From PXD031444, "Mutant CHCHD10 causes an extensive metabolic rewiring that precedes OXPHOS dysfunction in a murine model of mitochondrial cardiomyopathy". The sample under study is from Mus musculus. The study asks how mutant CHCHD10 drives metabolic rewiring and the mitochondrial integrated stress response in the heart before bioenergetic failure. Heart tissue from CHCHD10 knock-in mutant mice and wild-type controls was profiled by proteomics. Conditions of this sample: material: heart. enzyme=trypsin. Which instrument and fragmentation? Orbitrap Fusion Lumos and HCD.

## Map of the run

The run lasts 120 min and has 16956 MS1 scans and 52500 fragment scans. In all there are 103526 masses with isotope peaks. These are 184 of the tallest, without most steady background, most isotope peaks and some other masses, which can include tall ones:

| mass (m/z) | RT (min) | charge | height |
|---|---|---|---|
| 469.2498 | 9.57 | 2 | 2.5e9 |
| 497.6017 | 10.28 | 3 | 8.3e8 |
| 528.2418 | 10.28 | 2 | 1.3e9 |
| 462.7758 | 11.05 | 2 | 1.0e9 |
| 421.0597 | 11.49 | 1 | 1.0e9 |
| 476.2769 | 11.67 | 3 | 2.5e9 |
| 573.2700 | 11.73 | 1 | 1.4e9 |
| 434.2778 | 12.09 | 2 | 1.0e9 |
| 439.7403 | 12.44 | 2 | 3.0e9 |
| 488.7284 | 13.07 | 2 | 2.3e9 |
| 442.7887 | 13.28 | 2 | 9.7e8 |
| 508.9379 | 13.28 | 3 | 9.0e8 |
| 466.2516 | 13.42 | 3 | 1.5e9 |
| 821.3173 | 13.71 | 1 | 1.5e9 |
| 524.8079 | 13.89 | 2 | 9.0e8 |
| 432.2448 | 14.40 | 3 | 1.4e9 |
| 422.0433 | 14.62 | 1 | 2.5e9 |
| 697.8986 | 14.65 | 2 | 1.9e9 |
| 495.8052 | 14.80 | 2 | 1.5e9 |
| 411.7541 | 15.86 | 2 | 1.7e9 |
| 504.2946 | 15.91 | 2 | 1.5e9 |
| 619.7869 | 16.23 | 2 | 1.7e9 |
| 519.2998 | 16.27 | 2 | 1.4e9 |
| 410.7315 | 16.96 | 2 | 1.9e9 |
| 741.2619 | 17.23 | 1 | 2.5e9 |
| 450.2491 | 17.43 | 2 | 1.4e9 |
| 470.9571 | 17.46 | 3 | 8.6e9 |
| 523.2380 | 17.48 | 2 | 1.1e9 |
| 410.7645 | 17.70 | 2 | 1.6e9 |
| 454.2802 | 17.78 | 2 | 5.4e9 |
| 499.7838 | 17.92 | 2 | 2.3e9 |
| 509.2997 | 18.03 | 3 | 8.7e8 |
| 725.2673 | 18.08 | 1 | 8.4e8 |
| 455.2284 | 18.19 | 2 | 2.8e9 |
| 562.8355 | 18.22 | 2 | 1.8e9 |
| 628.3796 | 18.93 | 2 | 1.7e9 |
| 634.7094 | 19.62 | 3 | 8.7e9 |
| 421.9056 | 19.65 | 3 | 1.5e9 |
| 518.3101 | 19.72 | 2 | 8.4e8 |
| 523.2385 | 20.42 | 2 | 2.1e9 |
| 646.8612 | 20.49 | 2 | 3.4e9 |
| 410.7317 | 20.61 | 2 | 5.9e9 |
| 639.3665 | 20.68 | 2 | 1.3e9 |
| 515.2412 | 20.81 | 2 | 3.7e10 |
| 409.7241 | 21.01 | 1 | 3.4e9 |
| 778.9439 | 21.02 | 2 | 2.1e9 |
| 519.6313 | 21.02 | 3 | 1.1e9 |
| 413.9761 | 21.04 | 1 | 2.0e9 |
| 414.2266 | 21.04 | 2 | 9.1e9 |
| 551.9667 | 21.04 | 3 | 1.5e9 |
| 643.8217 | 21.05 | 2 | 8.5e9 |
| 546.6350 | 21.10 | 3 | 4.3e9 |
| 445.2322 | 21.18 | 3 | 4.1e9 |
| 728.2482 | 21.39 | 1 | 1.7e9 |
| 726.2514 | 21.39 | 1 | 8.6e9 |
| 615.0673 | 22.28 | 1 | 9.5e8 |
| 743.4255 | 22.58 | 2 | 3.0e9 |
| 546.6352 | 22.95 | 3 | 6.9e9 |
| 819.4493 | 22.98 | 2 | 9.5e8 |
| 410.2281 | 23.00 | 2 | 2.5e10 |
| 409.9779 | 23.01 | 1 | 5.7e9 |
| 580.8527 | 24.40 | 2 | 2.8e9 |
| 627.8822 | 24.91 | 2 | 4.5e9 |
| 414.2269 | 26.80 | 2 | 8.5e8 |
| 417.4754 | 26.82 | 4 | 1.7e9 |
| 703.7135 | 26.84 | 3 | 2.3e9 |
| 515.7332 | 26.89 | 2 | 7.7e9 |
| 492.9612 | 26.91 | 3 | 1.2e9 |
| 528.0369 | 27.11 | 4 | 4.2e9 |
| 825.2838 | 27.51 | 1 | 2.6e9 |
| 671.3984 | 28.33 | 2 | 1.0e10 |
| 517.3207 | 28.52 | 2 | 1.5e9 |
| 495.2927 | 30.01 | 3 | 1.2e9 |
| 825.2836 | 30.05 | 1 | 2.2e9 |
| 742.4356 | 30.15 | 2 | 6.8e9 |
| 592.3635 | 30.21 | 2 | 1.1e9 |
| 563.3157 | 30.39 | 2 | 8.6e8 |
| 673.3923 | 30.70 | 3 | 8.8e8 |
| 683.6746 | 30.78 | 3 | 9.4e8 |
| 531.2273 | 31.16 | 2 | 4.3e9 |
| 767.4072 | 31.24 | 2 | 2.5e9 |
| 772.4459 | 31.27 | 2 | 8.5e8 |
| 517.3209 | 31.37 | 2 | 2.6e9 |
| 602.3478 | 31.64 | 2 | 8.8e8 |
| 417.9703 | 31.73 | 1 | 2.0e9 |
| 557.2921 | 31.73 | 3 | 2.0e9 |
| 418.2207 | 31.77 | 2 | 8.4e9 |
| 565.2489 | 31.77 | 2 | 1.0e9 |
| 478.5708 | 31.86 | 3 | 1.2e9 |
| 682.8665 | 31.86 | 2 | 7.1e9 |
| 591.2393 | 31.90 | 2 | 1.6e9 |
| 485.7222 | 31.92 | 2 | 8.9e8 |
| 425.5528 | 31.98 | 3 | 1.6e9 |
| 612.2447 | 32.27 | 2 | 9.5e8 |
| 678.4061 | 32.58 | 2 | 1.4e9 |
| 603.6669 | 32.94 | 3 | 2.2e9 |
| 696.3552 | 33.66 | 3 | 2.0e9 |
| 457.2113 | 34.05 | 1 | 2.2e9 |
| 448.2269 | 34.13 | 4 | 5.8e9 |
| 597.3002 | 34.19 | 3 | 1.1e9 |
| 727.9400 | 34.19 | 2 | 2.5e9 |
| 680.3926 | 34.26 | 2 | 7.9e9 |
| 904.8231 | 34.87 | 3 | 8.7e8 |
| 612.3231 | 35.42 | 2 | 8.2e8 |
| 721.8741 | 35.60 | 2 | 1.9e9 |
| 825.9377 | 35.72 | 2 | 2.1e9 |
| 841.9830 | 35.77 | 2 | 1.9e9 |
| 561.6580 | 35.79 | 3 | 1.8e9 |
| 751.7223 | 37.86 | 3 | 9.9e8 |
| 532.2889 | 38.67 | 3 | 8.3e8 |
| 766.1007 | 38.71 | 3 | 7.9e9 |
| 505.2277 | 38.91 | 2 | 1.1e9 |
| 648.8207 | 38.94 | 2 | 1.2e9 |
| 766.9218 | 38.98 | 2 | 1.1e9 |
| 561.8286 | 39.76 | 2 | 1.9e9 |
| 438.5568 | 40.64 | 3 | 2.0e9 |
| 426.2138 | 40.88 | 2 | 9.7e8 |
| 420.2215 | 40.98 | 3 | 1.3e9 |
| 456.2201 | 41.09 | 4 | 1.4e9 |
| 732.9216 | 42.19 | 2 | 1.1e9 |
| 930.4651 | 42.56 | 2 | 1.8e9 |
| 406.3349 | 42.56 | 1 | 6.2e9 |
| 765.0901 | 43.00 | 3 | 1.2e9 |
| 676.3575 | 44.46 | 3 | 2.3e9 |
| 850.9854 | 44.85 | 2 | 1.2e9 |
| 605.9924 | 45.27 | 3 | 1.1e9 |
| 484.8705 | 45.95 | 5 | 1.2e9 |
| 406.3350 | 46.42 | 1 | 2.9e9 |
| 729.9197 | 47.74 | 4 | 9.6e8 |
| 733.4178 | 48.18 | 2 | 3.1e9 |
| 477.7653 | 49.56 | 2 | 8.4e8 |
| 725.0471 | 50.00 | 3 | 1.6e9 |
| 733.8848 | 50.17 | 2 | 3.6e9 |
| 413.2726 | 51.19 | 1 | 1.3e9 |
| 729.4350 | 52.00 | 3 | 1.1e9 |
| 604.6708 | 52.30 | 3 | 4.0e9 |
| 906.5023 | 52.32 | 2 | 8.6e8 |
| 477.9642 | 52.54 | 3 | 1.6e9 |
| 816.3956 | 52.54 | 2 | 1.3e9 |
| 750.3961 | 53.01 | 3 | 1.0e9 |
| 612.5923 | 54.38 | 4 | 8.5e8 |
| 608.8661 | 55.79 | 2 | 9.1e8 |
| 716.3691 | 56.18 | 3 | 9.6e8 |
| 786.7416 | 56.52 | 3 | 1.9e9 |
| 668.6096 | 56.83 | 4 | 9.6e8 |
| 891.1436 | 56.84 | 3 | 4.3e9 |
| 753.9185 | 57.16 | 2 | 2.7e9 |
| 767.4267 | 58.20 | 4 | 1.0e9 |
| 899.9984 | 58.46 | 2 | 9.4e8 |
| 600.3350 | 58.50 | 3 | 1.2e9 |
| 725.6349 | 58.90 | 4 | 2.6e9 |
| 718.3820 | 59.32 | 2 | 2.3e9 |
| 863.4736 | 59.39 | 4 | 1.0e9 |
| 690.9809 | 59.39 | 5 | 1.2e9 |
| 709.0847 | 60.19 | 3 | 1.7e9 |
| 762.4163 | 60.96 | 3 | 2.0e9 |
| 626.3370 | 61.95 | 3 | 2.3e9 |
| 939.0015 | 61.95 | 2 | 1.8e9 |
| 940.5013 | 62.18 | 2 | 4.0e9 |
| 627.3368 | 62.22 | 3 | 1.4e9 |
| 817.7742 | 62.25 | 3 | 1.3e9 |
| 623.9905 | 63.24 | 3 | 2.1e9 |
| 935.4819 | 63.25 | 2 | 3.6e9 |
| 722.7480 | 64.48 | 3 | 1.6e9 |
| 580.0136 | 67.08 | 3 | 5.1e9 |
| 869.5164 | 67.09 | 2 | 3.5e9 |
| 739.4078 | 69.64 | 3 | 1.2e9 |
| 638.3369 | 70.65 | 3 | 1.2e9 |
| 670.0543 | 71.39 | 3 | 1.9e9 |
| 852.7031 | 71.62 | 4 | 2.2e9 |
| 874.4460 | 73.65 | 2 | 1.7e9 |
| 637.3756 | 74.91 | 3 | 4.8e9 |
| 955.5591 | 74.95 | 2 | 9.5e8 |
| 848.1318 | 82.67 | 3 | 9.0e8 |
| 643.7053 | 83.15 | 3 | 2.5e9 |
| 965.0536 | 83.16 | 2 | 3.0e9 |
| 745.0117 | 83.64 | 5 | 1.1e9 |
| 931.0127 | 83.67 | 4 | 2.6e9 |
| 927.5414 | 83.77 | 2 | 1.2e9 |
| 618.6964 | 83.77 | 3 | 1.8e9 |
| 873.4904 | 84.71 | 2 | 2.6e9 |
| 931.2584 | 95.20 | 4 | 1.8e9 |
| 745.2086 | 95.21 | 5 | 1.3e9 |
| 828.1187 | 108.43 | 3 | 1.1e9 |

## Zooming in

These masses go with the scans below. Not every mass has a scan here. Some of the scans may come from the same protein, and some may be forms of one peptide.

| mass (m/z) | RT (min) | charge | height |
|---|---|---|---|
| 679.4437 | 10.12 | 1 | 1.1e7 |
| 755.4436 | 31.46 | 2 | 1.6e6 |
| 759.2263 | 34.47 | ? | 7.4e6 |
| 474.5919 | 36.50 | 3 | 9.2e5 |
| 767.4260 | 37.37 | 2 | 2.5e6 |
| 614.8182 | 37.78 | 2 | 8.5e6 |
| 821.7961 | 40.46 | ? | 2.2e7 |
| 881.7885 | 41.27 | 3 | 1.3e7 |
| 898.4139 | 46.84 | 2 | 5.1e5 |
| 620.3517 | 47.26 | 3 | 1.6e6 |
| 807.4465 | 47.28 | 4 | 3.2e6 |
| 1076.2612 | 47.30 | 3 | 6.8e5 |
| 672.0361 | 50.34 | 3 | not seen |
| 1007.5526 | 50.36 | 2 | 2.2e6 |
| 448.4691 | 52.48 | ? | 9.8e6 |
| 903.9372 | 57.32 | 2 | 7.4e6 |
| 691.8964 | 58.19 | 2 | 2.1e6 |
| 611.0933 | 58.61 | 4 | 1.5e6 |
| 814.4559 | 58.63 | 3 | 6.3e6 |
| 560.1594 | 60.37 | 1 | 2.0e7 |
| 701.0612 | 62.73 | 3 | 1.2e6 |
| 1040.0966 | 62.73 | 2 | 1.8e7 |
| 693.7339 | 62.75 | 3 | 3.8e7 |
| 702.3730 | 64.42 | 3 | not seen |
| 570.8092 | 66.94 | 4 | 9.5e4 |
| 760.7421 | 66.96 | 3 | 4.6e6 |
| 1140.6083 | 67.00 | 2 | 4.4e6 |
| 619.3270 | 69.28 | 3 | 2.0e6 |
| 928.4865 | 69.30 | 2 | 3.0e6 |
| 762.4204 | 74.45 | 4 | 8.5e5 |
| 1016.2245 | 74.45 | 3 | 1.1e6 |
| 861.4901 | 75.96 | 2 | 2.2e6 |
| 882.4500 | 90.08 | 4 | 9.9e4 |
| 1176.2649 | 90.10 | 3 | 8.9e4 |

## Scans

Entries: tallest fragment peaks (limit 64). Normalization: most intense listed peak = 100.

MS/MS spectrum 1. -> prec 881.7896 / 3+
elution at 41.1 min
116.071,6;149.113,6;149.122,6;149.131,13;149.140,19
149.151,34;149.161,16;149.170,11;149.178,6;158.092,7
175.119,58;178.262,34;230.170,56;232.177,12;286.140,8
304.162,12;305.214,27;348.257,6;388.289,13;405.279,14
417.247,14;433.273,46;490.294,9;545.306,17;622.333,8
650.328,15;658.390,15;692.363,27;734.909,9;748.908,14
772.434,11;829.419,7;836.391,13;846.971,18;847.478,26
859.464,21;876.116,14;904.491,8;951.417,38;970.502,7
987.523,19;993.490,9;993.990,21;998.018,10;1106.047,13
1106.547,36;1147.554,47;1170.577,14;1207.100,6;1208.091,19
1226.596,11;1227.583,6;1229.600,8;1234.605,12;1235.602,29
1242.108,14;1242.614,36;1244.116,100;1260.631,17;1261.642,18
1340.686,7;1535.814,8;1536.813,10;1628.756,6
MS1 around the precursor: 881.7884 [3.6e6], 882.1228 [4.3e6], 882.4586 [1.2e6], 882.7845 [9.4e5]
Fragment assignments: 175.119 [y1 +R]; 304.162 [y2 +E]; 417.247 [y3 +L]; 545.306 [y4 +Q]; 658.390 [y5 +L]; 772.434 [y6 +N]; 859.464 [y7 +S]; 987.523 [y8 +Q]; 1147.554 [y9 +C[+57.0215]]; 1260.631 [y10 +I]; 846.971 [y11++ +K[+304.2071]]; 904.491 [y12++ +D]; 1106.047 [y16++]; 433.273 [b1 +[+304.2071]-Q]; 490.294 [b2 +G]; 650.328 [b3 +C[+57.0215]]; 836.391 [b5 +GE]; 951.417 [b6 +D]; 692.363 [b7++ +K[+304.2071]]; 748.908 [b8++ +I]; 993.490 [b12++]; 158.092 [y1-NH3]; 970.502 [y8-NH3]; 405.279 [a1]; 622.333 [a3]; 876.116 [precursor-NH3+++]; 305.214 [whole tag]; 847.478 [y11++ isotope]; 993.990 [b12++ isotope]; 1261.642 [y10 isotope]
Call: [+304.2071]-QGC[+57.0215]GEDK[+304.2071]IC[+57.0215]QSNLQLER - 99%
Protein: Integrin alpha-7 (Itga7, A0A8V5L190)

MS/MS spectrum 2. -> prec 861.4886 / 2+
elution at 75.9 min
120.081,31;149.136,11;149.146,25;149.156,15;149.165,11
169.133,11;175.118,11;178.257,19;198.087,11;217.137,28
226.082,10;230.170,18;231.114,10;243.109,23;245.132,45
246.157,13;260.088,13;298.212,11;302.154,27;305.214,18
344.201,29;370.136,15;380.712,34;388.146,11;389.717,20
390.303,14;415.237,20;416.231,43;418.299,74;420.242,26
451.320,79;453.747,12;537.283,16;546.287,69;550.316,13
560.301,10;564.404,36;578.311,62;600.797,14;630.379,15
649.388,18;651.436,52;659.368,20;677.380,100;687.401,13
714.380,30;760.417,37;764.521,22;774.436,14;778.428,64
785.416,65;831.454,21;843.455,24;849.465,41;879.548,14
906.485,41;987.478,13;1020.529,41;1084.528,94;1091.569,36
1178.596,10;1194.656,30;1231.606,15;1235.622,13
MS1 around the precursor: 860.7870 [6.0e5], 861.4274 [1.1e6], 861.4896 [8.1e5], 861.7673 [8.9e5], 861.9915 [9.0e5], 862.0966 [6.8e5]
Fragment assignments: 451.320 [y1 +K[+304.2071]]; 564.404 [y2 +I]; 651.436 [y3 +S]; 764.521 [y4 +L]; 879.548 [y5 +D]; 1194.656 [y8 +GEE]; 245.132 [b2 +IM]; 344.201 [b3 +V]; 415.237 [b4 +A]; 714.380 [b7 +LGE]; 217.137 [a2]; 302.154 [internal MVA]; 305.214 [whole tag]
Call: IMVALGEEDLSIK[+304.2071] - 99%
Protein: [Pyruvate dehydrogenase (acetyl-transferring)] kinase isozyme 2, mitochondrial (Pdk2, Q9JK42)

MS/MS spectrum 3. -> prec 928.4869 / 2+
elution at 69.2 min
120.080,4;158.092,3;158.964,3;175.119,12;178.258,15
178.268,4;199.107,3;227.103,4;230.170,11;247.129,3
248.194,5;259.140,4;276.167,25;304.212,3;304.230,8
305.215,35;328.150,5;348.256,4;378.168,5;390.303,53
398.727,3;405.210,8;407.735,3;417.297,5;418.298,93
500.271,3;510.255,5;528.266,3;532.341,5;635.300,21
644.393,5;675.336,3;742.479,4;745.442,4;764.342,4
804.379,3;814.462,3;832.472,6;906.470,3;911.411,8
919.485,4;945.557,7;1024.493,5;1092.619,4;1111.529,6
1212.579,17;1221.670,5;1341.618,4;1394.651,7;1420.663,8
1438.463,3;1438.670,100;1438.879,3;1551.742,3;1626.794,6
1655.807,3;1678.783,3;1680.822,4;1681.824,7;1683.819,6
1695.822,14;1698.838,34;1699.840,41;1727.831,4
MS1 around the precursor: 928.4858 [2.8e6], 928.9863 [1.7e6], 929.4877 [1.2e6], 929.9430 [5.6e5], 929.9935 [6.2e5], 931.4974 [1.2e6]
Fragment assignments: 175.119 [y1 +R]; 276.167 [y2 +T]; 405.210 [y3 +E]; 635.300 [y5 +TE]; 764.342 [y6 +E]; 911.411 [y7 +F]; 1024.493 [y8 +L]; 1111.529 [y9 +S]; 1212.579 [y10 +T]; 1341.618 [y11 +E]; 1438.670 [y12 +P]; 418.298 [b1 +[+304.2071]-L]; 644.393 [b3 +PE]; 745.442 [b4 +T]; 832.472 [b5 +S]; 945.557 [b6 +L]; 1092.619 [b7 +F]; 1221.670 [b8 +E]; 158.092 [y1-NH3]; 259.140 [y2-NH3]; 1420.663 [y12-H2O]; 814.462 [b5-H2O]; 390.303 [a1]; 919.485 [precursor-H2O++]; 199.107 [internal PE-CO]; 227.103 [internal PE]; 328.150 [internal PET]; 378.168 [internal FET]; 528.266 [internal PETSL]; 675.336 [internal PETSLF]; 120.080 [immonium F]; 305.215 [whole tag]
Call: [+304.2071]-LPETSLFETEETR - 99%
Protein: Lysine--tRNA ligase (Kars1, Q99MN1)

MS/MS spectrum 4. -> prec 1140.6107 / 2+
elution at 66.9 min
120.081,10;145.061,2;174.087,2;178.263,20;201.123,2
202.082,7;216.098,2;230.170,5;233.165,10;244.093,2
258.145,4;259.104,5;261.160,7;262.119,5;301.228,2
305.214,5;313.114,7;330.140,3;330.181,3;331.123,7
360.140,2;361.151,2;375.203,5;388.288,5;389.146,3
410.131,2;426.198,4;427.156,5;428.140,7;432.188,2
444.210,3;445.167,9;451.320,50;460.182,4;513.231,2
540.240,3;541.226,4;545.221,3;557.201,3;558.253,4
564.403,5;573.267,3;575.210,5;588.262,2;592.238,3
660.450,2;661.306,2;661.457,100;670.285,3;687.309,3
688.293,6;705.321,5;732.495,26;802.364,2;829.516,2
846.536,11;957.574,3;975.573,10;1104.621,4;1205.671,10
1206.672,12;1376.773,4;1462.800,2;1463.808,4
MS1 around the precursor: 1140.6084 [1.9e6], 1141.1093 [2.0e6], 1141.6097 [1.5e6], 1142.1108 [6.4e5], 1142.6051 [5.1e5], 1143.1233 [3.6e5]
Fragment assignments: 451.320 [y1 +K[+304.2071]]; 564.403 [y2 +L]; 661.457 [y3 +P]; 732.495 [y4 +A]; 846.536 [y5 +N]; 975.573 [y6 +E]; 1104.621 [y7 +E]; 1205.671 [y8 +T]; 1462.800 [y11 +SGI]; 261.160 [b2 +IF]; 375.203 [b3 +N]; 705.321 [b7]; 829.516 [y5-NH3]; 957.574 [y6-H2O]; 573.267 [b6-NH3]; 687.309 [b7-H2O]; 688.293 [b7-NH3]; 233.165 [a2]; 145.061 [internal SG]; 174.087 [internal NS-CO]; 201.123 [internal LS]; 202.082 [internal NS]; 216.098 [internal SGA]; 244.093 [internal EN]; 258.145 [internal LSG]; 259.104 [internal NSG]; 262.119 [internal FN]; 330.140 [internal NSGA]; 331.123 [internal SGAD]; 360.140 [internal TEE]; 120.081 [immonium F]; 305.214 [whole tag]; 1206.672 [y8 isotope]; 1463.808 [y11 isotope]
Call: IFNSGADLSGITEENAPLK[+304.2071] - 99%
Protein: Alpha-1-antitrypsin 1-5 (Serpina1e, Q00898)

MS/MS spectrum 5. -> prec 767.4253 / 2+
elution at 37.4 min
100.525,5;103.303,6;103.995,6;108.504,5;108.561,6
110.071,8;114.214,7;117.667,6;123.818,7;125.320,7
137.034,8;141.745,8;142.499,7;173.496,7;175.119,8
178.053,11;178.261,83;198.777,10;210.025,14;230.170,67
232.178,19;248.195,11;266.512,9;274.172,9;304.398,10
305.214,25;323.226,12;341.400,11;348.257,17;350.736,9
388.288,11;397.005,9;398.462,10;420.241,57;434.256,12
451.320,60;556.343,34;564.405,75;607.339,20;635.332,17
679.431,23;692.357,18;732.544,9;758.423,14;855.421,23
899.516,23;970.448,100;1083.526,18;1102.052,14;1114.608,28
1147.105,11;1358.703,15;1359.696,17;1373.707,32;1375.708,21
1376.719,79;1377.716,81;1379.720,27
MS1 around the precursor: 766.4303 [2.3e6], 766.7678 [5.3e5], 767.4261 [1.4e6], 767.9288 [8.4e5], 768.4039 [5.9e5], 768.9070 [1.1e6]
Fragment assignments: 451.320 [y1 +K[+304.2071]]; 564.405 [y2 +L]; 679.431 [y3 +D]; 899.516 [y5 +GY]; 1114.608 [y7 +NT]; 420.241 [b1 +[+304.2071]-D]; 635.332 [b3 +NT]; 692.357 [b4 +G]; 855.421 [b5 +Y]; 970.448 [b6 +D]; 1083.526 [b7 +L]; 607.339 [a3]; 758.423 [precursor-H2O++]; 305.214 [whole tag]
Call: [+304.2071]-DNTGYDLK[+304.2071] - 99%
Protein: D-2-hydroxyglutarate dehydrogenase, mitochondrial (D2hgdh, Q8CIM3)

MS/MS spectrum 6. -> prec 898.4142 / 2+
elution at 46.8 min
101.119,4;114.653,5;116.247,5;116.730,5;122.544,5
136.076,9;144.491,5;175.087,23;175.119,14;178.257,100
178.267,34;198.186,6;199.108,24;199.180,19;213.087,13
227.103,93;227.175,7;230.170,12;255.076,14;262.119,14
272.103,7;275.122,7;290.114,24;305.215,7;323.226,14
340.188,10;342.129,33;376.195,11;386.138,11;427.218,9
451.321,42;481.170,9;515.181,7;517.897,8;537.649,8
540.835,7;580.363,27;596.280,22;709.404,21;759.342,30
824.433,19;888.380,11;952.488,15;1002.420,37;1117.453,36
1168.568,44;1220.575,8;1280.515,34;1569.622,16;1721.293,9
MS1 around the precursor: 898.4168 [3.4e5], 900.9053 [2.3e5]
Fragment assignments: 451.321 [y1 +K[+304.2071]]; 580.363 [y2 +E]; 709.404 [y3 +E]; 824.433 [y4 +D]; 952.488 [y5 +Q]; 1168.568 [y7 +SE]; 386.138 [b3 +[+42.0106]-MDP]; 515.181 [b4 +E]; 305.215 [whole tag]
Call: [+42.0106]-MDPEISEQDEEK[+304.2071] - 99%
Protein: Rieske domain-containing protein (Rfesd, Q8K2P6)

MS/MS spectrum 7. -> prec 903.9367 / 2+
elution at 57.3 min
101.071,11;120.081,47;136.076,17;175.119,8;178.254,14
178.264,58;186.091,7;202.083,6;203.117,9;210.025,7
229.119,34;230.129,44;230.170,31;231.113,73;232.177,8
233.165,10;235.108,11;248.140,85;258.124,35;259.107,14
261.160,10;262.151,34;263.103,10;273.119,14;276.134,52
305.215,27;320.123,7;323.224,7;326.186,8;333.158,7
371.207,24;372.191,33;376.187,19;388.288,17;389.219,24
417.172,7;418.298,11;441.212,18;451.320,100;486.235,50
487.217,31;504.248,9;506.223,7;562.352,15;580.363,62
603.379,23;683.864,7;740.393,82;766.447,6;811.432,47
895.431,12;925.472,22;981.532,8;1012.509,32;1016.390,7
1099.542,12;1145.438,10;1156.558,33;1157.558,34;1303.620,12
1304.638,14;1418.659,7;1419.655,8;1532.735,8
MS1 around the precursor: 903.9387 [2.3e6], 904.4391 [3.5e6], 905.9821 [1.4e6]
Fragment assignments: 451.320 [y1 +K[+304.2071]]; 580.363 [y2 +E]; 740.393 [y3 +C[+57.0215]]; 811.432 [y4 +A]; 925.472 [y5 +N]; 1012.509 [y6 +S]; 1099.542 [y7 +S]; 1156.558 [y8 +G]; 1303.620 [y9 +F]; 1418.659 [y10 +D]; 276.134 [b2 +QF]; 389.219 [b3 +L]; 504.248 [b4 +D]; 562.352 [y2-H2O]; 258.124 [b2-H2O]; 259.107 [b2-NH3]; 371.207 [b3-H2O]; 372.191 [b3-NH3]; 486.235 [b4-H2O]; 487.217 [b4-NH3]; 101.071 [a1]; 248.140 [a2]; 895.431 [precursor-NH3++]; 202.083 [internal SN]; 229.119 [internal LD]; 233.165 [internal FL-CO]; 235.108 [internal DF-CO]; 261.160 [internal FL]; 263.103 [internal DF]; 273.119 [internal SNA]; 320.123 [internal DFG]; 376.187 [internal FLD]; 120.081 [immonium F]; 305.215 [whole tag]; 1157.558 [y8 isotope]; 1419.655 [y10 isotope]
Call: QFLDFGSSNAC[+57.0215]EK[+304.2071] - 99%
Protein: [Pyruvate dehydrogenase (acetyl-transferring)] kinase isozyme 2, mitochondrial (Pdk2, Q9JK42)

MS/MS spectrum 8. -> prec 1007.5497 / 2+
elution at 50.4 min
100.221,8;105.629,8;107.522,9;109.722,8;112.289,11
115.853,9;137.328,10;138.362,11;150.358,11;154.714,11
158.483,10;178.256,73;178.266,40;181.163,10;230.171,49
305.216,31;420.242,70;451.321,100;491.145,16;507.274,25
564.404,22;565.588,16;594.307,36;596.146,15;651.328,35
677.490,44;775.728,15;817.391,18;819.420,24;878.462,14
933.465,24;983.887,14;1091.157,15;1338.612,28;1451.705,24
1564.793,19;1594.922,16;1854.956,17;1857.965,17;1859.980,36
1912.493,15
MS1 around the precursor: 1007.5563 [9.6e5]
Fragment assignments: 451.321 [y1 +K[+304.2071]]; 564.404 [y2 +L]; 677.490 [y3 +L]; 420.242 [b1 +[+304.2071]-D]; 507.274 [b2 +S]; 594.307 [b3 +S]; 651.328 [b4 +G]; 819.420 [b6 +PA]; 933.465 [b7 +N]; 305.216 [whole tag]
Call: [+304.2071]-DSSGPANSTTDLLK[+304.2071] - 99%
Protein: Tensin-1 (Tns1, E9Q0S6)

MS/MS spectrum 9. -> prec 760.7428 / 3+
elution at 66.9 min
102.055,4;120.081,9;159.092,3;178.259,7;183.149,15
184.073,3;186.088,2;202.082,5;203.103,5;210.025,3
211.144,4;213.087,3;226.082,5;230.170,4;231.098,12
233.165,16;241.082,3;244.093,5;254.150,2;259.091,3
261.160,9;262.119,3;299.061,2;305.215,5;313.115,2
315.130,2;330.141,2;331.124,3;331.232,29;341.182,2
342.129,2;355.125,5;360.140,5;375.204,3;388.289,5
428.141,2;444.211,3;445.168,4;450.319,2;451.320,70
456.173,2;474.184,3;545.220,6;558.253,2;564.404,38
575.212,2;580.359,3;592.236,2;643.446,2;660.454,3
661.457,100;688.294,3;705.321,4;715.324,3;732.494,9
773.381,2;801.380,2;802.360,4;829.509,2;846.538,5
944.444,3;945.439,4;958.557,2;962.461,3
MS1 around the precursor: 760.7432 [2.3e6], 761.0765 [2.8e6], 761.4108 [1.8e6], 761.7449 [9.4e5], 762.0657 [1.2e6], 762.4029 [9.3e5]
The same neutral mass as scan 4, in a different charge state and at about the same time. The peaks in common include that scan's b2, b3, b7, y1, y2, y3, y4 and y5.
Fragment assignments: 451.320 [y1 +K[+304.2071]]; 564.404 [y2 +L]; 661.457 [y3 +P]; 331.232 [y3++]; 732.494 [y4 +A]; 846.538 [y5 +N]; 261.160 [b2 +IF]; 375.204 [b3 +N]; 705.321 [b7]; 962.461 [b10 +LSG]; 643.446 [y3-H2O]; 829.509 [y5-NH3]; 958.557 [y6-NH3]; 688.294 [b7-NH3]; 801.380 [b8-NH3]; 944.444 [b10-H2O]; 945.439 [b10-NH3]; 233.165 [a2]; 183.149 [internal PL-CO]; 184.073 [internal NS-H2O]; 186.088 [internal NA]; 202.082 [internal NS]; 203.103 [internal TE-CO]; 211.144 [internal PL]; 213.087 [internal TE-H2O]; 226.082 [internal EN-H2O]; 231.098 [internal TE]; 241.082 [internal EE-H2O]; 244.093 [internal EN]; 259.091 [internal EE]; 262.119 [internal FN]; 315.130 [internal ENA]; 330.141 [internal NSGA]; 331.124 [internal SGAD]; 342.129 [internal TEE-H2O]; 360.140 [internal TEE]; 474.184 [internal TEEN]; 102.055 [immonium E]; 120.081 [immonium F]; 305.215 [whole tag]
Call: IFNSGADLSGITEENAPLK[+304.2071] - 99%
Protein: Alpha-1-antitrypsin 1-5 (Serpina1e, Q00898)

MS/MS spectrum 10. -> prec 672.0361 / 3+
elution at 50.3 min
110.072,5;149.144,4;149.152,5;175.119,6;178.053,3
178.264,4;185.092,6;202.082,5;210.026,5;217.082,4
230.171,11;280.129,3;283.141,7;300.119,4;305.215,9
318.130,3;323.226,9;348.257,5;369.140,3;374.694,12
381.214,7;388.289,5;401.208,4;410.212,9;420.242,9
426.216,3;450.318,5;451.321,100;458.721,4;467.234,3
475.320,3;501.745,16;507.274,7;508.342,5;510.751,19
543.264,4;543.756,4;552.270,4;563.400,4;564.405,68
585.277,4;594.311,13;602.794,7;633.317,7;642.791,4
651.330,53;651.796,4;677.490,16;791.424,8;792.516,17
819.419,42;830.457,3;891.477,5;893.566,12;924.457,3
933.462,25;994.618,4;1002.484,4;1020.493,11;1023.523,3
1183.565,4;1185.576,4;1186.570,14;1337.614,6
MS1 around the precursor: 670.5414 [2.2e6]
The same neutral mass as scan 8, in a different charge state and at about the same time. Recurring here: scan 8's b2, b3, b4, b6, b7, y1, y2 and y3.
Fragment assignments: 451.321 [y1 +K[+304.2071]]; 564.405 [y2 +L]; 677.490 [y3 +L]; 792.516 [y4 +D]; 893.566 [y5 +T]; 994.618 [y6 +T]; 420.242 [b1 +[+304.2071]-D]; 507.274 [b2 +S]; 594.311 [b3 +S]; 651.330 [b4 +G]; 819.419 [b6 +PA]; 933.462 [b7 +N]; 1020.493 [b8 +S]; 1337.614 [b11 +TTD]; 633.317 [b4-H2O]; 1002.484 [b8-H2O]; 791.424 [a6]; 202.082 [internal NS]; 217.082 [internal TD]; 283.141 [internal PAN]; 300.119 [internal TTD-H2O]; 318.130 [internal TTD]; 305.215 [whole tag]
Call: [+304.2071]-DSSGPANSTTDLLK[+304.2071] - 99%
Protein: Tensin-1 (Tns1, E9Q0S6)

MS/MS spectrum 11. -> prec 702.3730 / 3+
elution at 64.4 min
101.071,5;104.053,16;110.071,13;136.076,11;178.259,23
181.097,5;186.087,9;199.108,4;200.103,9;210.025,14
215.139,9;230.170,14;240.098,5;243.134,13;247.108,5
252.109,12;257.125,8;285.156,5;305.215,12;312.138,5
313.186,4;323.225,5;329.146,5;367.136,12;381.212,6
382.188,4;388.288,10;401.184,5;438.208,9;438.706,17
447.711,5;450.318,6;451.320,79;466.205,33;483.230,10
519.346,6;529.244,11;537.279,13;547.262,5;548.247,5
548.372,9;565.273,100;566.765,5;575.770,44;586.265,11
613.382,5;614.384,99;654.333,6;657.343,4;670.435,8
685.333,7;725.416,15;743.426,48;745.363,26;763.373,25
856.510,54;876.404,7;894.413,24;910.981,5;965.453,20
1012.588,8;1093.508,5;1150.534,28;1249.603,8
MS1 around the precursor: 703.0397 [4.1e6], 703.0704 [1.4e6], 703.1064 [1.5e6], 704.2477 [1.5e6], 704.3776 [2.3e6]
Fragment assignments: 451.320 [y1 +K[+304.2071]]; 614.384 [y2 +Y]; 743.426 [y3 +E]; 856.510 [y4 +L]; 252.109 [b2 +HN]; 367.136 [b3 +D]; 466.205 [b4 +V]; 565.273 [b5 +V]; 763.373 [b7 +PT]; 382.188 [b7++]; 894.413 [b8 +M]; 447.711 [b8++]; 965.453 [b9 +A]; 483.230 [b9++]; 1093.508 [b10 +Q]; 547.262 [b10++]; 1150.534 [b11 +G]; 575.770 [b11++]; 1249.603 [b12 +V]; 725.416 [y3-H2O]; 548.247 [b5-NH3]; 745.363 [b7-H2O]; 876.404 [b8-H2O]; 438.706 [b8-H2O++]; 566.765 [b11-H2O++]; 438.208 [a4]; 537.279 [a5]; 181.097 [internal PT-H2O]; 186.087 [internal QG]; 199.108 [internal PT]; 200.103 [internal AQ]; 215.139 [internal LE-CO]; 243.134 [internal LE]; 257.125 [internal AQG]; 285.156 [internal QGV]; 329.146 [internal NDV]; 401.184 [internal PTMA]; 529.244 [internal PTMAQ]; 586.265 [internal PTMAQG]; 101.071 [immonium Q]; 104.053 [immonium M]; 110.071 [immonium H]; 136.076 [immonium Y]; 305.215 [whole tag]
Call: HNDVVPTMAQGVLEYK[+304.2071] - 98%
Protein: [Pyruvate dehydrogenase (acetyl-transferring)] kinase isozyme 2, mitochondrial (Pdk2, Q9JK42) (or a close relative)

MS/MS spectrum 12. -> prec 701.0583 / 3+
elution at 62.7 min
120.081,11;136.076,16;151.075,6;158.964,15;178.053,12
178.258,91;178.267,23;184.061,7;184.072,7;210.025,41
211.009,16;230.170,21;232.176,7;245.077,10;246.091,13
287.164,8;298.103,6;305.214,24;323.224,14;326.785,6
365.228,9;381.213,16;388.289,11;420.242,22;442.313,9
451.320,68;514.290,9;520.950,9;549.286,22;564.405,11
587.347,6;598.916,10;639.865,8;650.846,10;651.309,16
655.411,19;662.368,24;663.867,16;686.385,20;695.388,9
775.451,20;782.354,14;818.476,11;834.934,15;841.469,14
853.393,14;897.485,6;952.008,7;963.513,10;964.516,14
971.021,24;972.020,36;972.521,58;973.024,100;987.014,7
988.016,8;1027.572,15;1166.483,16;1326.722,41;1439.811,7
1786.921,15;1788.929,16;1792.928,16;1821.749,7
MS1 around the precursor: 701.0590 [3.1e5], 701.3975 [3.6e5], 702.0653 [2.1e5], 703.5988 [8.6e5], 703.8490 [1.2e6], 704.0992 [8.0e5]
Fragment assignments: 451.320 [y1 +K[+304.2071]]; 1027.572 [y6]; 514.290 [y6++]; 1326.722 [y9 +PTT]; 663.867 [y9++]; 1439.811 [y10 +L]; 841.469 [y12++ +EI]; 420.242 [b1 +[+304.2071]-D]; 549.286 [b2 +E]; 662.368 [b3 +I]; 775.451 [b4 +L]; 695.388 [precursor-NH3+++]; 305.214 [whole tag]
Call: [+304.2071]-DEILPTTPISEQK[+304.2071] with a sodium ion in place of a proton (+21.982 Da); the site is not settled - 90%
Protein: Small ribosomal subunit protein uS3 (Rps3, P62908)

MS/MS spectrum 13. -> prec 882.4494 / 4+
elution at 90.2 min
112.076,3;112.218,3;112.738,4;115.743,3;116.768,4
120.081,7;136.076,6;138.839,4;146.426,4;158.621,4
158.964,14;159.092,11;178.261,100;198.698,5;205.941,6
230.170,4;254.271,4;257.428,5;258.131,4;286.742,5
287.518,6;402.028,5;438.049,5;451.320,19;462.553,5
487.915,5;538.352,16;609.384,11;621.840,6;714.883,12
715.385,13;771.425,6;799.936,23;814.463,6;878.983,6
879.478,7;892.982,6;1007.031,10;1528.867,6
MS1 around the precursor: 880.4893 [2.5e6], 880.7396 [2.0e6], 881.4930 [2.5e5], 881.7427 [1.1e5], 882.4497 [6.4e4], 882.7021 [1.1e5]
Fragment assignments: 451.320 [y1 +K[+304.2071]]; 538.352 [y2 +S]; 609.384 [y3 +A]; 621.840 [b8++]; 714.883 [b9++ +W]; 771.425 [b10++ +I]; 799.936 [b11++ +G]; 892.982 [b12++ +W]; 1007.031 [b14++ +ID]; 136.076 [immonium Y]; 159.092 [immonium W]; 715.385 [b9++ isotope]
Call: [+304.2071]-QRPEQGLEWIGWIDPENGDTEYASK[+304.2071] - 90%
Protein: Immunoglobulin heavy variable 14-4 (Ighv14-4, A0A0A6YVR1)

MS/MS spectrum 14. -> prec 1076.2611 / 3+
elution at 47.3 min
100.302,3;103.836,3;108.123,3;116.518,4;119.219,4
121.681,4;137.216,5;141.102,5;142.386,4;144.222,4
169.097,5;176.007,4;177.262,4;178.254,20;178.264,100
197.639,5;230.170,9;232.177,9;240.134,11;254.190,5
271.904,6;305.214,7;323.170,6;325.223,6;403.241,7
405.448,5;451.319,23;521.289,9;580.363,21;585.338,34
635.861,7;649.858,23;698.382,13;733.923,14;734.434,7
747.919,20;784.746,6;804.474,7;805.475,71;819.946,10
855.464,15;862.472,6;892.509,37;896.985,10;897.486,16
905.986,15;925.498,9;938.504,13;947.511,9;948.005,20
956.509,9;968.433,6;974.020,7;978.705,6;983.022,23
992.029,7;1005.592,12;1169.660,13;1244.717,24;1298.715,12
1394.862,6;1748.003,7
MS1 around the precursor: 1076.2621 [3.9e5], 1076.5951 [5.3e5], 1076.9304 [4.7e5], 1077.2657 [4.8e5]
Fragment assignments: 451.319 [y1 +K[+304.2071]]; 580.363 [y2 +E]; 805.475 [y4 +PQ]; 403.241 [y4++]; 892.509 [y5 +S]; 1005.592 [y6 +L]; 1244.717 [y9 +PAA]; 521.289 [b2 +[+304.2071]-TD]; 1169.660 [b5 +K[+304.2071]TD]; 585.338 [b5++]; 1298.715 [b6 +E]; 649.858 [b6++]; 698.382 [b7++ +P]; 747.919 [b8++ +V]; 819.946 [b10++ +SG]; 855.464 [b11++ +A]; 905.986 [b12++ +T]; 956.509 [b13++ +T]; 992.029 [b14++ +A]; 896.985 [b12-H2O++]; 947.511 [b13-H2O++]; 948.005 [b13-NH3++]; 983.022 [b14-H2O++]; 141.102 [internal AP-CO]; 169.097 [internal AP]; 240.134 [internal APA]; 305.214 [whole tag]; 897.486 [b12-H2O++ isotope]
Call: [+304.2071]-TDK[+304.2071]TDEPVSGATTAPAALSPQEK[+304.2071] - 99%
Protein: Tensin-1 (Tns1, E9Q0S6)

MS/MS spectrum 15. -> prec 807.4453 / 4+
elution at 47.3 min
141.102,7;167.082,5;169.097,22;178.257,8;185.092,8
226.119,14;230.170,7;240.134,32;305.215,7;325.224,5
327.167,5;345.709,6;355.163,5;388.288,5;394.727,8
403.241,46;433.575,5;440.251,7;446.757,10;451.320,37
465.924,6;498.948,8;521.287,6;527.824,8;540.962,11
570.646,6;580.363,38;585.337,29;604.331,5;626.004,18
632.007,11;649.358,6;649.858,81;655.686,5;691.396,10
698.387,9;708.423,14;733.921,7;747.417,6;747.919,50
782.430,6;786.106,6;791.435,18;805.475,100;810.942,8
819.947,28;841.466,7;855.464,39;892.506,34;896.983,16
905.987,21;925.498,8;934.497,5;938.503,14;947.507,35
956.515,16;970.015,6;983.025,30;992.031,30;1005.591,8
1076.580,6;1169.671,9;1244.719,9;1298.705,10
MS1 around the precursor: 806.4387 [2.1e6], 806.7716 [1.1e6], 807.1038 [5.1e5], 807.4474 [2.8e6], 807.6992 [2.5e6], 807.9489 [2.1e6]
Same neutral mass as scan 14, in a different charge state and at about the same time. Shared peaks include scan 14's b14++, y1, y2, y4, y4++, y5, y6 and y9.
Fragment assignments: 451.320 [y1 +K[+304.2071]]; 580.363 [y2 +E]; 708.423 [y3 +Q]; 805.475 [y4 +P]; 403.241 [y4++]; 892.506 [y5 +S]; 446.757 [y5++]; 1005.591 [y6 +L]; 1244.719 [y9 +PAA]; 521.287 [b2 +[+304.2071]-TD]; 527.824 [b4++ +K[+304.2071]T]; 1169.671 [b5 +D]; 585.337 [b5++]; 1298.705 [b6 +E]; 649.858 [b6++]; 698.387 [b7++ +P]; 747.919 [b8++ +V]; 791.435 [b9++ +S]; 819.947 [b10++ +G]; 855.464 [b11++ +A]; 905.987 [b12++ +T]; 956.515 [b13++ +T]; 992.031 [b14++ +A]; 691.396 [y3-NH3]; 345.709 [y3-H2O++]; 394.727 [y4-NH3++]; 782.430 [b9-H2O++]; 810.942 [b10-H2O++]; 896.983 [b12-H2O++]; 947.507 [b13-H2O++]; 983.025 [b14-H2O++]; 141.102 [internal AP-CO]; 167.082 [internal SP-H2O]; 169.097 [internal AP]; 185.092 [internal SP]; 226.119 [internal PQ]; 240.134 [internal APA]; 355.163 [internal PQE]; 440.251 [internal PAALS]; 305.215 [whole tag]
Call: [+304.2071]-TDK[+304.2071]TDEPVSGATTAPAALSPQEK[+304.2071] - 99%
Protein: Tensin-1 (Tns1, E9Q0S6)

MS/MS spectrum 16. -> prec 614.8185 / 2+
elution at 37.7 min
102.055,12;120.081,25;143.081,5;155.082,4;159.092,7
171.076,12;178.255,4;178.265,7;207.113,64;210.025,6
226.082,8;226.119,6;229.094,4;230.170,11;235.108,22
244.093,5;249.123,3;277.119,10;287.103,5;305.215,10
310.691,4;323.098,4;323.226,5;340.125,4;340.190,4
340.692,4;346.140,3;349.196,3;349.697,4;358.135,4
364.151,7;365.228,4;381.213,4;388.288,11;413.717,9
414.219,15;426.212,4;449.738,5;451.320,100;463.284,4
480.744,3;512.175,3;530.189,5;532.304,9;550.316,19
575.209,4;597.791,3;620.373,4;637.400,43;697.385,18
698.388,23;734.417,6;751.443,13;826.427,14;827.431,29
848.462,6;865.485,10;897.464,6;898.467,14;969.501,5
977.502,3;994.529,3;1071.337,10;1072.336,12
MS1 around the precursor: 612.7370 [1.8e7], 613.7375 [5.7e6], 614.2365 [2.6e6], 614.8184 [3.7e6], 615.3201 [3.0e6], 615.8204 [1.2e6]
Fragment assignments: 451.320 [y1 +K[+304.2071]]; 637.400 [y2 +W]; 751.443 [y3 +N]; 865.485 [y4 +N]; 994.529 [y5 +E]; 235.108 [b2 +SF]; 364.151 [b3 +E]; 620.373 [y2-NH3]; 734.417 [y3-NH3]; 848.462 [y4-NH3]; 977.502 [y5-NH3]; 346.140 [b3-H2O]; 575.209 [b5-NH3]; 207.113 [a2]; 226.082 [internal EN-H2O]; 229.094 [internal NN]; 244.093 [internal EN]; 249.123 [internal FE-CO]; 277.119 [internal FE]; 340.125 [internal ENN-H2O]; 358.135 [internal ENN]; 102.055 [immonium E]; 120.081 [immonium F]; 159.092 [immonium W]; 305.215 [whole tag]
Call: SFENNWK[+304.2071] - 98%
Protein: ATP-dependent 6-phosphofructokinase, liver type (Pfkl, P12382)

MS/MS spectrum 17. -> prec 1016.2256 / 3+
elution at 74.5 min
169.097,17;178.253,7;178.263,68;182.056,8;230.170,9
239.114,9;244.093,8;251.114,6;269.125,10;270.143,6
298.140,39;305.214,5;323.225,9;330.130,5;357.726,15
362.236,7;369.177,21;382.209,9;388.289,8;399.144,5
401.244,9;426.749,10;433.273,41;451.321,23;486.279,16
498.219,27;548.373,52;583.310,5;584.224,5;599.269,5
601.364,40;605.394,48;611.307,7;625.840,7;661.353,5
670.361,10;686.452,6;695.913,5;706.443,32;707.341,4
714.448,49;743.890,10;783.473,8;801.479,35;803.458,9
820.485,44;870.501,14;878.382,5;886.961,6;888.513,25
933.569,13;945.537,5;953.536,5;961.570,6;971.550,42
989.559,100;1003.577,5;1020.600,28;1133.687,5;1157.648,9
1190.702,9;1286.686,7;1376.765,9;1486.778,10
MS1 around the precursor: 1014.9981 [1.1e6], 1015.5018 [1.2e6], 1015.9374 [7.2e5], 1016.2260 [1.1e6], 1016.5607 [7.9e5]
Fragment assignments: 451.321 [y1 +K[+304.2071]]; 548.373 [y2 +P]; 605.394 [y3 +G]; 706.443 [y4 +T]; 820.485 [y5 +N]; 933.569 [y6 +I]; 1020.600 [y7 +S]; 1133.687 [y8 +I]; 1190.702 [y9 +G]; 1376.765 [y11 +GE]; 362.236 [b1 +[+304.2071]-G]; 433.273 [b2 +A]; 601.364 [b4 +PA]; 714.448 [b5 +I]; 801.479 [b6 +S]; 888.513 [b7 +S]; 989.559 [b8 +T]; 1157.648 [b10 +PA]; 1286.686 [b11 +E]; 1486.778 [b13 +AE]; 803.458 [y5-NH3]; 1003.577 [y7-NH3]; 783.473 [b6-H2O]; 870.501 [b7-H2O]; 971.550 [b8-H2O]; 686.452 [a5]; 961.570 [a8]; 169.097 [internal AP]; 244.093 [internal GEG]; 270.143 [internal TPA]; 298.140 [internal PAE]; 330.130 [internal EAE]; 369.177 [internal PAEA]; 498.219 [internal PAEAE]; 611.307 [internal PAEAEL]; 305.214 [whole tag]
Call: [+304.2071]-GAPAISSTPAEAELAGEGISINTGPK[+304.2071] - 99%
Protein: Phosducin-like protein (Pdcl, Q9DBX2)

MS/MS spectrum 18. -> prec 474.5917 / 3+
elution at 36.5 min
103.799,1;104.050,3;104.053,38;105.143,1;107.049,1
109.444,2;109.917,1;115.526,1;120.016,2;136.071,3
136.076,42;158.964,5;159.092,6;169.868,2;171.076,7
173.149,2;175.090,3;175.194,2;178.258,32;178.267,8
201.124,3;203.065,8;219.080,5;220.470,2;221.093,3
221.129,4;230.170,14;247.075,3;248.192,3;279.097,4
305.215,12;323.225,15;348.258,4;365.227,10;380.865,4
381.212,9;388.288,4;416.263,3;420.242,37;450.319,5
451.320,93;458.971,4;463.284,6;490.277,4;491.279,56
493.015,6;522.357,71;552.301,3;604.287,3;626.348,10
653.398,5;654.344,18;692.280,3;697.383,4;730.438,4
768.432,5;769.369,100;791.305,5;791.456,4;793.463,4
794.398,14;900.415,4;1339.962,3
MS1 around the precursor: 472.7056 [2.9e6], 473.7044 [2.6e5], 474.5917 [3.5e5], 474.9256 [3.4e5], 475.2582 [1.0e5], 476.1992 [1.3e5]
Fragment assignments: 451.320 [y1 +K[+304.2071]]; 522.357 [y2 +A]; 653.398 [y3 +M]; 768.432 [y4 +D]; 420.242 [b1 +[+304.2071]-D]; 491.279 [b2 +A]; 654.344 [b3 +Y]; 769.369 [b4 +D]; 900.415 [b5 +M]; 463.284 [a2]; 626.348 [a3]; 219.080 [internal DM-CO]; 247.075 [internal DM]; 279.097 [internal YD]; 104.053 [immonium M]; 136.076 [immonium Y]; 305.215 [whole tag]
Call: [+304.2071]-DAYDMAK[+304.2071] - 99%
Protein: [Pyruvate dehydrogenase (acetyl-transferring)] kinase isozyme 2, mitochondrial (Pdk2, Q9JK42)

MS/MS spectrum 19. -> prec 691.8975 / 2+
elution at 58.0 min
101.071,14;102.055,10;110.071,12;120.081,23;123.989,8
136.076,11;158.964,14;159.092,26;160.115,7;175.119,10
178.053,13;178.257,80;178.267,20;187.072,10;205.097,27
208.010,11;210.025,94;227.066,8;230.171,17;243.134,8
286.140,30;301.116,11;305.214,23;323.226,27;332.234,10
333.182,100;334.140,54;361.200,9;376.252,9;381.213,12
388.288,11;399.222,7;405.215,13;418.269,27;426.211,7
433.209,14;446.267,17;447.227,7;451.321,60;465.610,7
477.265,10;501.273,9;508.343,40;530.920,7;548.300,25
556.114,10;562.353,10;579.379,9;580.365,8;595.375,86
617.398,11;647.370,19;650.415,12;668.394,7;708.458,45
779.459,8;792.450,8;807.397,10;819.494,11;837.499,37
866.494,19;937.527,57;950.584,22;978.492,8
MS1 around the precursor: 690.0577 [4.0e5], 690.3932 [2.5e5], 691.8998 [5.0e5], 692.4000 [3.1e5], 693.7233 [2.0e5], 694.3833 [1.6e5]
Fragment assignments: 451.321 [y1 +K[+304.2071]]; 508.343 [y2 +G]; 595.375 [y3 +S]; 708.458 [y4 +I]; 837.499 [y5 +E]; 950.584 [y6 +L]; 205.097 [b2 +FG]; 334.140 [b3 +E]; 433.209 [b4 +V]; 819.494 [y5-H2O]; 405.215 [a4]; 286.140 [internal GEV]; 399.222 [internal GEVL]; 102.055 [immonium E]; 120.081 [immonium F]; 305.214 [whole tag]
Call: FGEVLEISGK[+304.2071] - 99%
Protein: Phosducin-like protein 3 (Pdcl3, Q8BVF2)

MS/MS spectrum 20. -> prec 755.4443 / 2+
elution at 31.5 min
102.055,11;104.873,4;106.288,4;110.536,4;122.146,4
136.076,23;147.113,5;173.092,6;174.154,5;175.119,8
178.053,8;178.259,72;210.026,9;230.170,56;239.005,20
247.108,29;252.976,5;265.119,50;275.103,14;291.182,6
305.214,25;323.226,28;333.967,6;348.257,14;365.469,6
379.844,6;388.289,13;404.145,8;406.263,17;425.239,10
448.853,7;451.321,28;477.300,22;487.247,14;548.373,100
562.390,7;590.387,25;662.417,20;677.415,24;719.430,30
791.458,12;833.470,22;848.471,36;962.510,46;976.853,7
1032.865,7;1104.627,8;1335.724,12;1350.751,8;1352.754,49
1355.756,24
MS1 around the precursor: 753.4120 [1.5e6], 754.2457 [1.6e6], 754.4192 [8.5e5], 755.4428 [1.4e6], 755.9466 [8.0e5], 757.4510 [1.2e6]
Fragment assignments: 451.321 [y1 +K[+304.2071]]; 548.373 [y2 +P]; 662.417 [y3 +N]; 791.458 [y4 +E]; 1104.627 [y7 +ALE]; 406.263 [b1 +[+304.2071]-T]; 477.300 [b2 +A]; 590.387 [b3 +L]; 719.430 [b4 +E]; 848.471 [b5 +E]; 962.510 [b6 +N]; 562.390 [a3]; 102.055 [immonium E]; 305.214 [whole tag]
Call: [+304.2071]-TALEENPK[+304.2071] - 99%
Protein: Phosducin-like protein 3 (Pdcl3, Q8BVF2)

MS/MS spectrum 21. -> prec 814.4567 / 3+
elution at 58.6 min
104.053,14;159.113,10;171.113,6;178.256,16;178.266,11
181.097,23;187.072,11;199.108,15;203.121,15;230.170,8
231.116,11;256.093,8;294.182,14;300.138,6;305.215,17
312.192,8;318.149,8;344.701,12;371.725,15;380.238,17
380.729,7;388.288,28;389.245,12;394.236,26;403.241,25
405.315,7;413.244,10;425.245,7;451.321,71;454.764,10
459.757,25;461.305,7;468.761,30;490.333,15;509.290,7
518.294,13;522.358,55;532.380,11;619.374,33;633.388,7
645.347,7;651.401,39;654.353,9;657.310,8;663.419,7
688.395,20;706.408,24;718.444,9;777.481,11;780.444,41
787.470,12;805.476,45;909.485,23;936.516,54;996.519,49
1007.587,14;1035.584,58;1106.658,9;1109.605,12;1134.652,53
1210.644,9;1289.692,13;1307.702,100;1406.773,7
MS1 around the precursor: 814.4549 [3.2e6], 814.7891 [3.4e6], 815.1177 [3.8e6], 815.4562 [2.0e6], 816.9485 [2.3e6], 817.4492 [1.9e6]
Fragment assignments: 451.321 [y1 +K[+304.2071]]; 522.358 [y2 +A]; 651.401 [y3 +E]; 780.444 [y4 +E]; 909.485 [y5 +E]; 996.519 [y6 +S]; 1109.605 [y7 +L]; 1210.644 [y8 +T]; 1307.702 [y9 +P]; 654.353 [y9++]; 1406.773 [y10 +V]; 490.333 [b2 +K[+304.2071]G]; 619.374 [b3 +E]; 706.408 [b4 +S]; 805.476 [b5 +V]; 403.241 [b5++]; 936.516 [b6 +M]; 468.761 [b6++]; 1035.584 [b7 +V]; 518.294 [b7++]; 1134.652 [b8 +V]; 633.388 [y3-H2O]; 1289.692 [y9-H2O]; 645.347 [y9-H2O++]; 688.395 [b4-H2O]; 344.701 [b4-H2O++]; 787.470 [b5-H2O]; 394.236 [b5-H2O++]; 459.757 [b6-H2O++]; 509.290 [b7-H2O++]; 405.315 [a1]; 777.481 [a5]; 1007.587 [a7]; 1106.658 [a8]; 171.113 [internal PT-CO]; 181.097 [internal PT-H2O]; 187.072 [internal GE]; 199.108 [internal PT]; 203.121 [internal VM-CO]; 231.116 [internal VM]; 294.182 [internal PTL-H2O]; 300.138 [internal SVM-H2O]; 312.192 [internal PTL]; 318.149 [internal SVM]; 657.310 [internal PTLSEE]; 104.053 [immonium M]; 305.215 [whole tag]
Call: K[+304.2071]GESVMVVPTLSEEEAK[+304.2071] - 95%
Protein: Peroxiredoxin-6 (Prdx6, O08709)

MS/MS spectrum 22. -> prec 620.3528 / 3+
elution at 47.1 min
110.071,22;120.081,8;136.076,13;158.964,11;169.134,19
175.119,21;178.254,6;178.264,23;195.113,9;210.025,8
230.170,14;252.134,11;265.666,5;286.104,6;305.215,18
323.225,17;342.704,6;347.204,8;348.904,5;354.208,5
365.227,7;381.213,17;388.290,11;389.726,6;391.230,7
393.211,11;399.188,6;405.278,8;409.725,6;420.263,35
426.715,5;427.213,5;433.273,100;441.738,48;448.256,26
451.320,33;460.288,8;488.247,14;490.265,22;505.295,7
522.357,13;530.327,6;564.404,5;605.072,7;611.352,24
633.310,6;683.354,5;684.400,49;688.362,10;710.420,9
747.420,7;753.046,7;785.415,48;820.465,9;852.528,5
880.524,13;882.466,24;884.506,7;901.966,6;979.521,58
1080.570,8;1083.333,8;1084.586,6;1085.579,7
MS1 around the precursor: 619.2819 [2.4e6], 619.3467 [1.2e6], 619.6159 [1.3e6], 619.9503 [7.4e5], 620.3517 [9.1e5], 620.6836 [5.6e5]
Fragment assignments: 175.119 [y1 +R]; 488.247 [y4 +PSE]; 688.362 [y6 +SL]; 785.415 [y7 +P]; 393.211 [y7++]; 882.466 [y8 +P]; 441.738 [y8++]; 979.521 [y9 +P]; 490.265 [y9++]; 433.273 [b1 +[+304.2071]-Q]; 530.327 [b2 +P]; 684.400 [b4 +PG]; 880.524 [b6 +PV]; 405.278 [a1]; 852.528 [a6]; 195.113 [internal PP]; 252.134 [internal PPG]; 448.256 [internal PPGPV]; 305.215 [whole tag]
Call: [+304.2071]-QPPGPVPPPSLPSER - 99%
Protein: ARF GTPase-activating protein GIT1 (Git1, Q68FF6)

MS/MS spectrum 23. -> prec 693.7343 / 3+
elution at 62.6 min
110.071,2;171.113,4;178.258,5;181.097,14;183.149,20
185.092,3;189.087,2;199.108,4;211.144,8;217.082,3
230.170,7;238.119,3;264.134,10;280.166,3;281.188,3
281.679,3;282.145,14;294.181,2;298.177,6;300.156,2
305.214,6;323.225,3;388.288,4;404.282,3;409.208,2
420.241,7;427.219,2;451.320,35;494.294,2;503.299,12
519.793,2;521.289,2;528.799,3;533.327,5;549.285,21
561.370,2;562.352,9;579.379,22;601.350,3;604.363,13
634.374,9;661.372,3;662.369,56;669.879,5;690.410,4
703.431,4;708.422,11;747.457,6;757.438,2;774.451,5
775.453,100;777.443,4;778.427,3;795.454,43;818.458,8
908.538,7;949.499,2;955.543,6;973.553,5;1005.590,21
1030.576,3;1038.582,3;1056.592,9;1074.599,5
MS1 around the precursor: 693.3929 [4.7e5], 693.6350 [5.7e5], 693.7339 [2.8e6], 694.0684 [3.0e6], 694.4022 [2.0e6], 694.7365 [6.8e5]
Relative to scan 12, the neutral mass is about 21.97 Da lighter. The peaks in common include that scan's b1, b2, b3, b4 and y1. Moved by the same mass, divided by the ion's charge: that scan's y6 to 1005.590, y6++ to 503.299.
Fragment assignments: 451.320 [y1 +K[+304.2071]]; 579.379 [y2 +Q]; 708.422 [y3 +E]; 795.454 [y4 +S]; 908.538 [y5 +I]; 1005.590 [y6 +P]; 503.299 [y6++]; 420.241 [b1 +[+304.2071]-D]; 549.285 [b2 +E]; 662.369 [b3 +I]; 775.453 [b4 +L]; 973.553 [b6 +PT]; 1074.599 [b7 +T]; 561.370 [y2-H2O]; 562.352 [y2-NH3]; 281.679 [y2-NH3++]; 690.410 [y3-H2O]; 777.443 [y4-H2O]; 778.427 [y4-NH3]; 494.294 [y6-H2O++]; 757.438 [b4-H2O]; 955.543 [b6-H2O]; 1056.592 [b7-H2O]; 521.289 [a2]; 634.374 [a3]; 747.457 [a4]; 171.113 [internal PT-CO]; 181.097 [internal PT-H2O]; 183.149 [internal LP-CO]; 189.087 [internal SE-CO]; 199.108 [internal PT]; 211.144 [internal LP]; 217.082 [internal SE]; 280.166 [internal PIS-H2O]; 282.145 [internal PTT-H2O]; 298.177 [internal PIS]; 300.156 [internal PTT]; 427.219 [internal PISE]; 305.214 [whole tag]
Call: [+304.2071]-DEILPTTPISEQK[+304.2071] - 99%
Protein: Small ribosomal subunit protein uS3 (Rps3, P62908)

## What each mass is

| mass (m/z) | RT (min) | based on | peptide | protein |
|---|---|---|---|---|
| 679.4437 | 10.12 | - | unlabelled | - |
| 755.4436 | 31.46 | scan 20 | [+304.2071]-TALEENPK[+304.2071] | Pdcl3 |
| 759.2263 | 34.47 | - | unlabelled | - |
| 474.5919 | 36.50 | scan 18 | [+304.2071]-DAYDMAK[+304.2071] | Pdk2 |
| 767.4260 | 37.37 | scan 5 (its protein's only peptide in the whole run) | [+304.2071]-DNTGYDLK[+304.2071] | D2hgdh (rests on one peptide) |
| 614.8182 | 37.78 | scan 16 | SFENNWK[+304.2071] | Pfkl |
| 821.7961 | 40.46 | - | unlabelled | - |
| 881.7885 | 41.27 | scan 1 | [+304.2071]-QGC[+57.0215]GEDK[+304.2071]IC[+57.0215]QSNLQLER | Itga7 |
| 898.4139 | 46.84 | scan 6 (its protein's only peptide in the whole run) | [+42.0106]-MDPEISEQDEEK[+304.2071] | Rfesd (rests on one peptide) |
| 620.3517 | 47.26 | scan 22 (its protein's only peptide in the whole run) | [+304.2071]-QPPGPVPPPSLPSER | Git1 (rests on one peptide) |
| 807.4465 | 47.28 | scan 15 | [+304.2071]-TDK[+304.2071]TDEPVSGATTAPAALSPQEK[+304.2071] | Tns1 |
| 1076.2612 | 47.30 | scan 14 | [+304.2071]-TDK[+304.2071]TDEPVSGATTAPAALSPQEK[+304.2071] | Tns1 |
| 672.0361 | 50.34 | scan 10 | [+304.2071]-DSSGPANSTTDLLK[+304.2071] | Tns1 |
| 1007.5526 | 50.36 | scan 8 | [+304.2071]-DSSGPANSTTDLLK[+304.2071] | Tns1 |
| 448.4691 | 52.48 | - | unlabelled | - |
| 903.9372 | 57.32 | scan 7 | QFLDFGSSNAC[+57.0215]EK[+304.2071] | Pdk2 |
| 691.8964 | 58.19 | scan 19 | FGEVLEISGK[+304.2071] | Pdcl3 |
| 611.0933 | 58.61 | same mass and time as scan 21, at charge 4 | K[+304.2071]GESVMVVPTLSEEEAK[+304.2071] | Prdx6 |
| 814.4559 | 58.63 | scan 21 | K[+304.2071]GESVMVVPTLSEEEAK[+304.2071] | Prdx6 |
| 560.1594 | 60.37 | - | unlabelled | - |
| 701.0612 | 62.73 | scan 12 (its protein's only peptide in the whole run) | [+304.2071]-DEILPTTPISEQK[+304.2071] with a sodium ion in place of a proton (+21.982 Da) (unlocalised) | Rps3 (rests on one peptide) |
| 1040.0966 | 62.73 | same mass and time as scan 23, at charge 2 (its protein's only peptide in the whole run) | [+304.2071]-DEILPTTPISEQK[+304.2071] | Rps3 (rests on one peptide) |
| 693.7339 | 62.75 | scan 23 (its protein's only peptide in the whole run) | [+304.2071]-DEILPTTPISEQK[+304.2071] | Rps3 (rests on one peptide) |
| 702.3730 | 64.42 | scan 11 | HNDVVPTMAQGVLEYK[+304.2071] | Pdk2 (or a close relative) |
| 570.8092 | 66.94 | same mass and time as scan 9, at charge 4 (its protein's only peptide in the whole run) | IFNSGADLSGITEENAPLK[+304.2071] | Serpina1e (rests on one peptide) |
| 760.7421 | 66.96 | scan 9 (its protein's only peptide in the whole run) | IFNSGADLSGITEENAPLK[+304.2071] | Serpina1e (rests on one peptide) |
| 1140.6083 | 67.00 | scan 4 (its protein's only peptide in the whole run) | IFNSGADLSGITEENAPLK[+304.2071] | Serpina1e (rests on one peptide) |
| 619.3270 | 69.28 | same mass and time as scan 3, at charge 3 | [+304.2071]-LPETSLFETEETR | Kars1 |
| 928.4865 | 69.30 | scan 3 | [+304.2071]-LPETSLFETEETR | Kars1 |
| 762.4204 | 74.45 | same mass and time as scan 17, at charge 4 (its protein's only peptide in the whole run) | [+304.2071]-GAPAISSTPAEAELAGEGISINTGPK[+304.2071] | Pdcl (rests on one peptide) |
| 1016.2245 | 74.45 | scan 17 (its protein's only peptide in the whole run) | [+304.2071]-GAPAISSTPAEAELAGEGISINTGPK[+304.2071] | Pdcl (rests on one peptide) |
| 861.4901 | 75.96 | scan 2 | IMVALGEEDLSIK[+304.2071] | Pdk2 |
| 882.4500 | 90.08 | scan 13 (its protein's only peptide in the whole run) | [+304.2071]-QRPEQGLEWIGWIDPENGDTEYASK[+304.2071] | Ighv14-4 (rests on one peptide) |
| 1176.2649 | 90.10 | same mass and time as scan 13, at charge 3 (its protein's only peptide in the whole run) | [+304.2071]-QRPEQGLEWIGWIDPENGDTEYASK[+304.2071] | Ighv14-4 (rests on one peptide) |

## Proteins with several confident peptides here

- Scans 2, 7, 11 and 18: 4 peptides of [Pyruvate dehydrogenase (acetyl-transferring)] kinase isozyme 2, mitochondrial (Pdk2, Q9JK42). These scans cover residues 35-47, 123-138, 203-209 and 275-287 of its 407 residues. 1 of the peptides could also come from a close relative.
- Scans 8, 10, 14 and 15: 2 peptides of Tensin-1 (Tns1, E9Q0S6). These scans cover residues 586-608 and 1734-1747 of its 1888 residues.
- Scans 19 and 20: 2 peptides of Phosducin-like protein 3 (Pdcl3, Q8BVF2). These scans cover residues 92-101 and 207-214 of its 240 residues.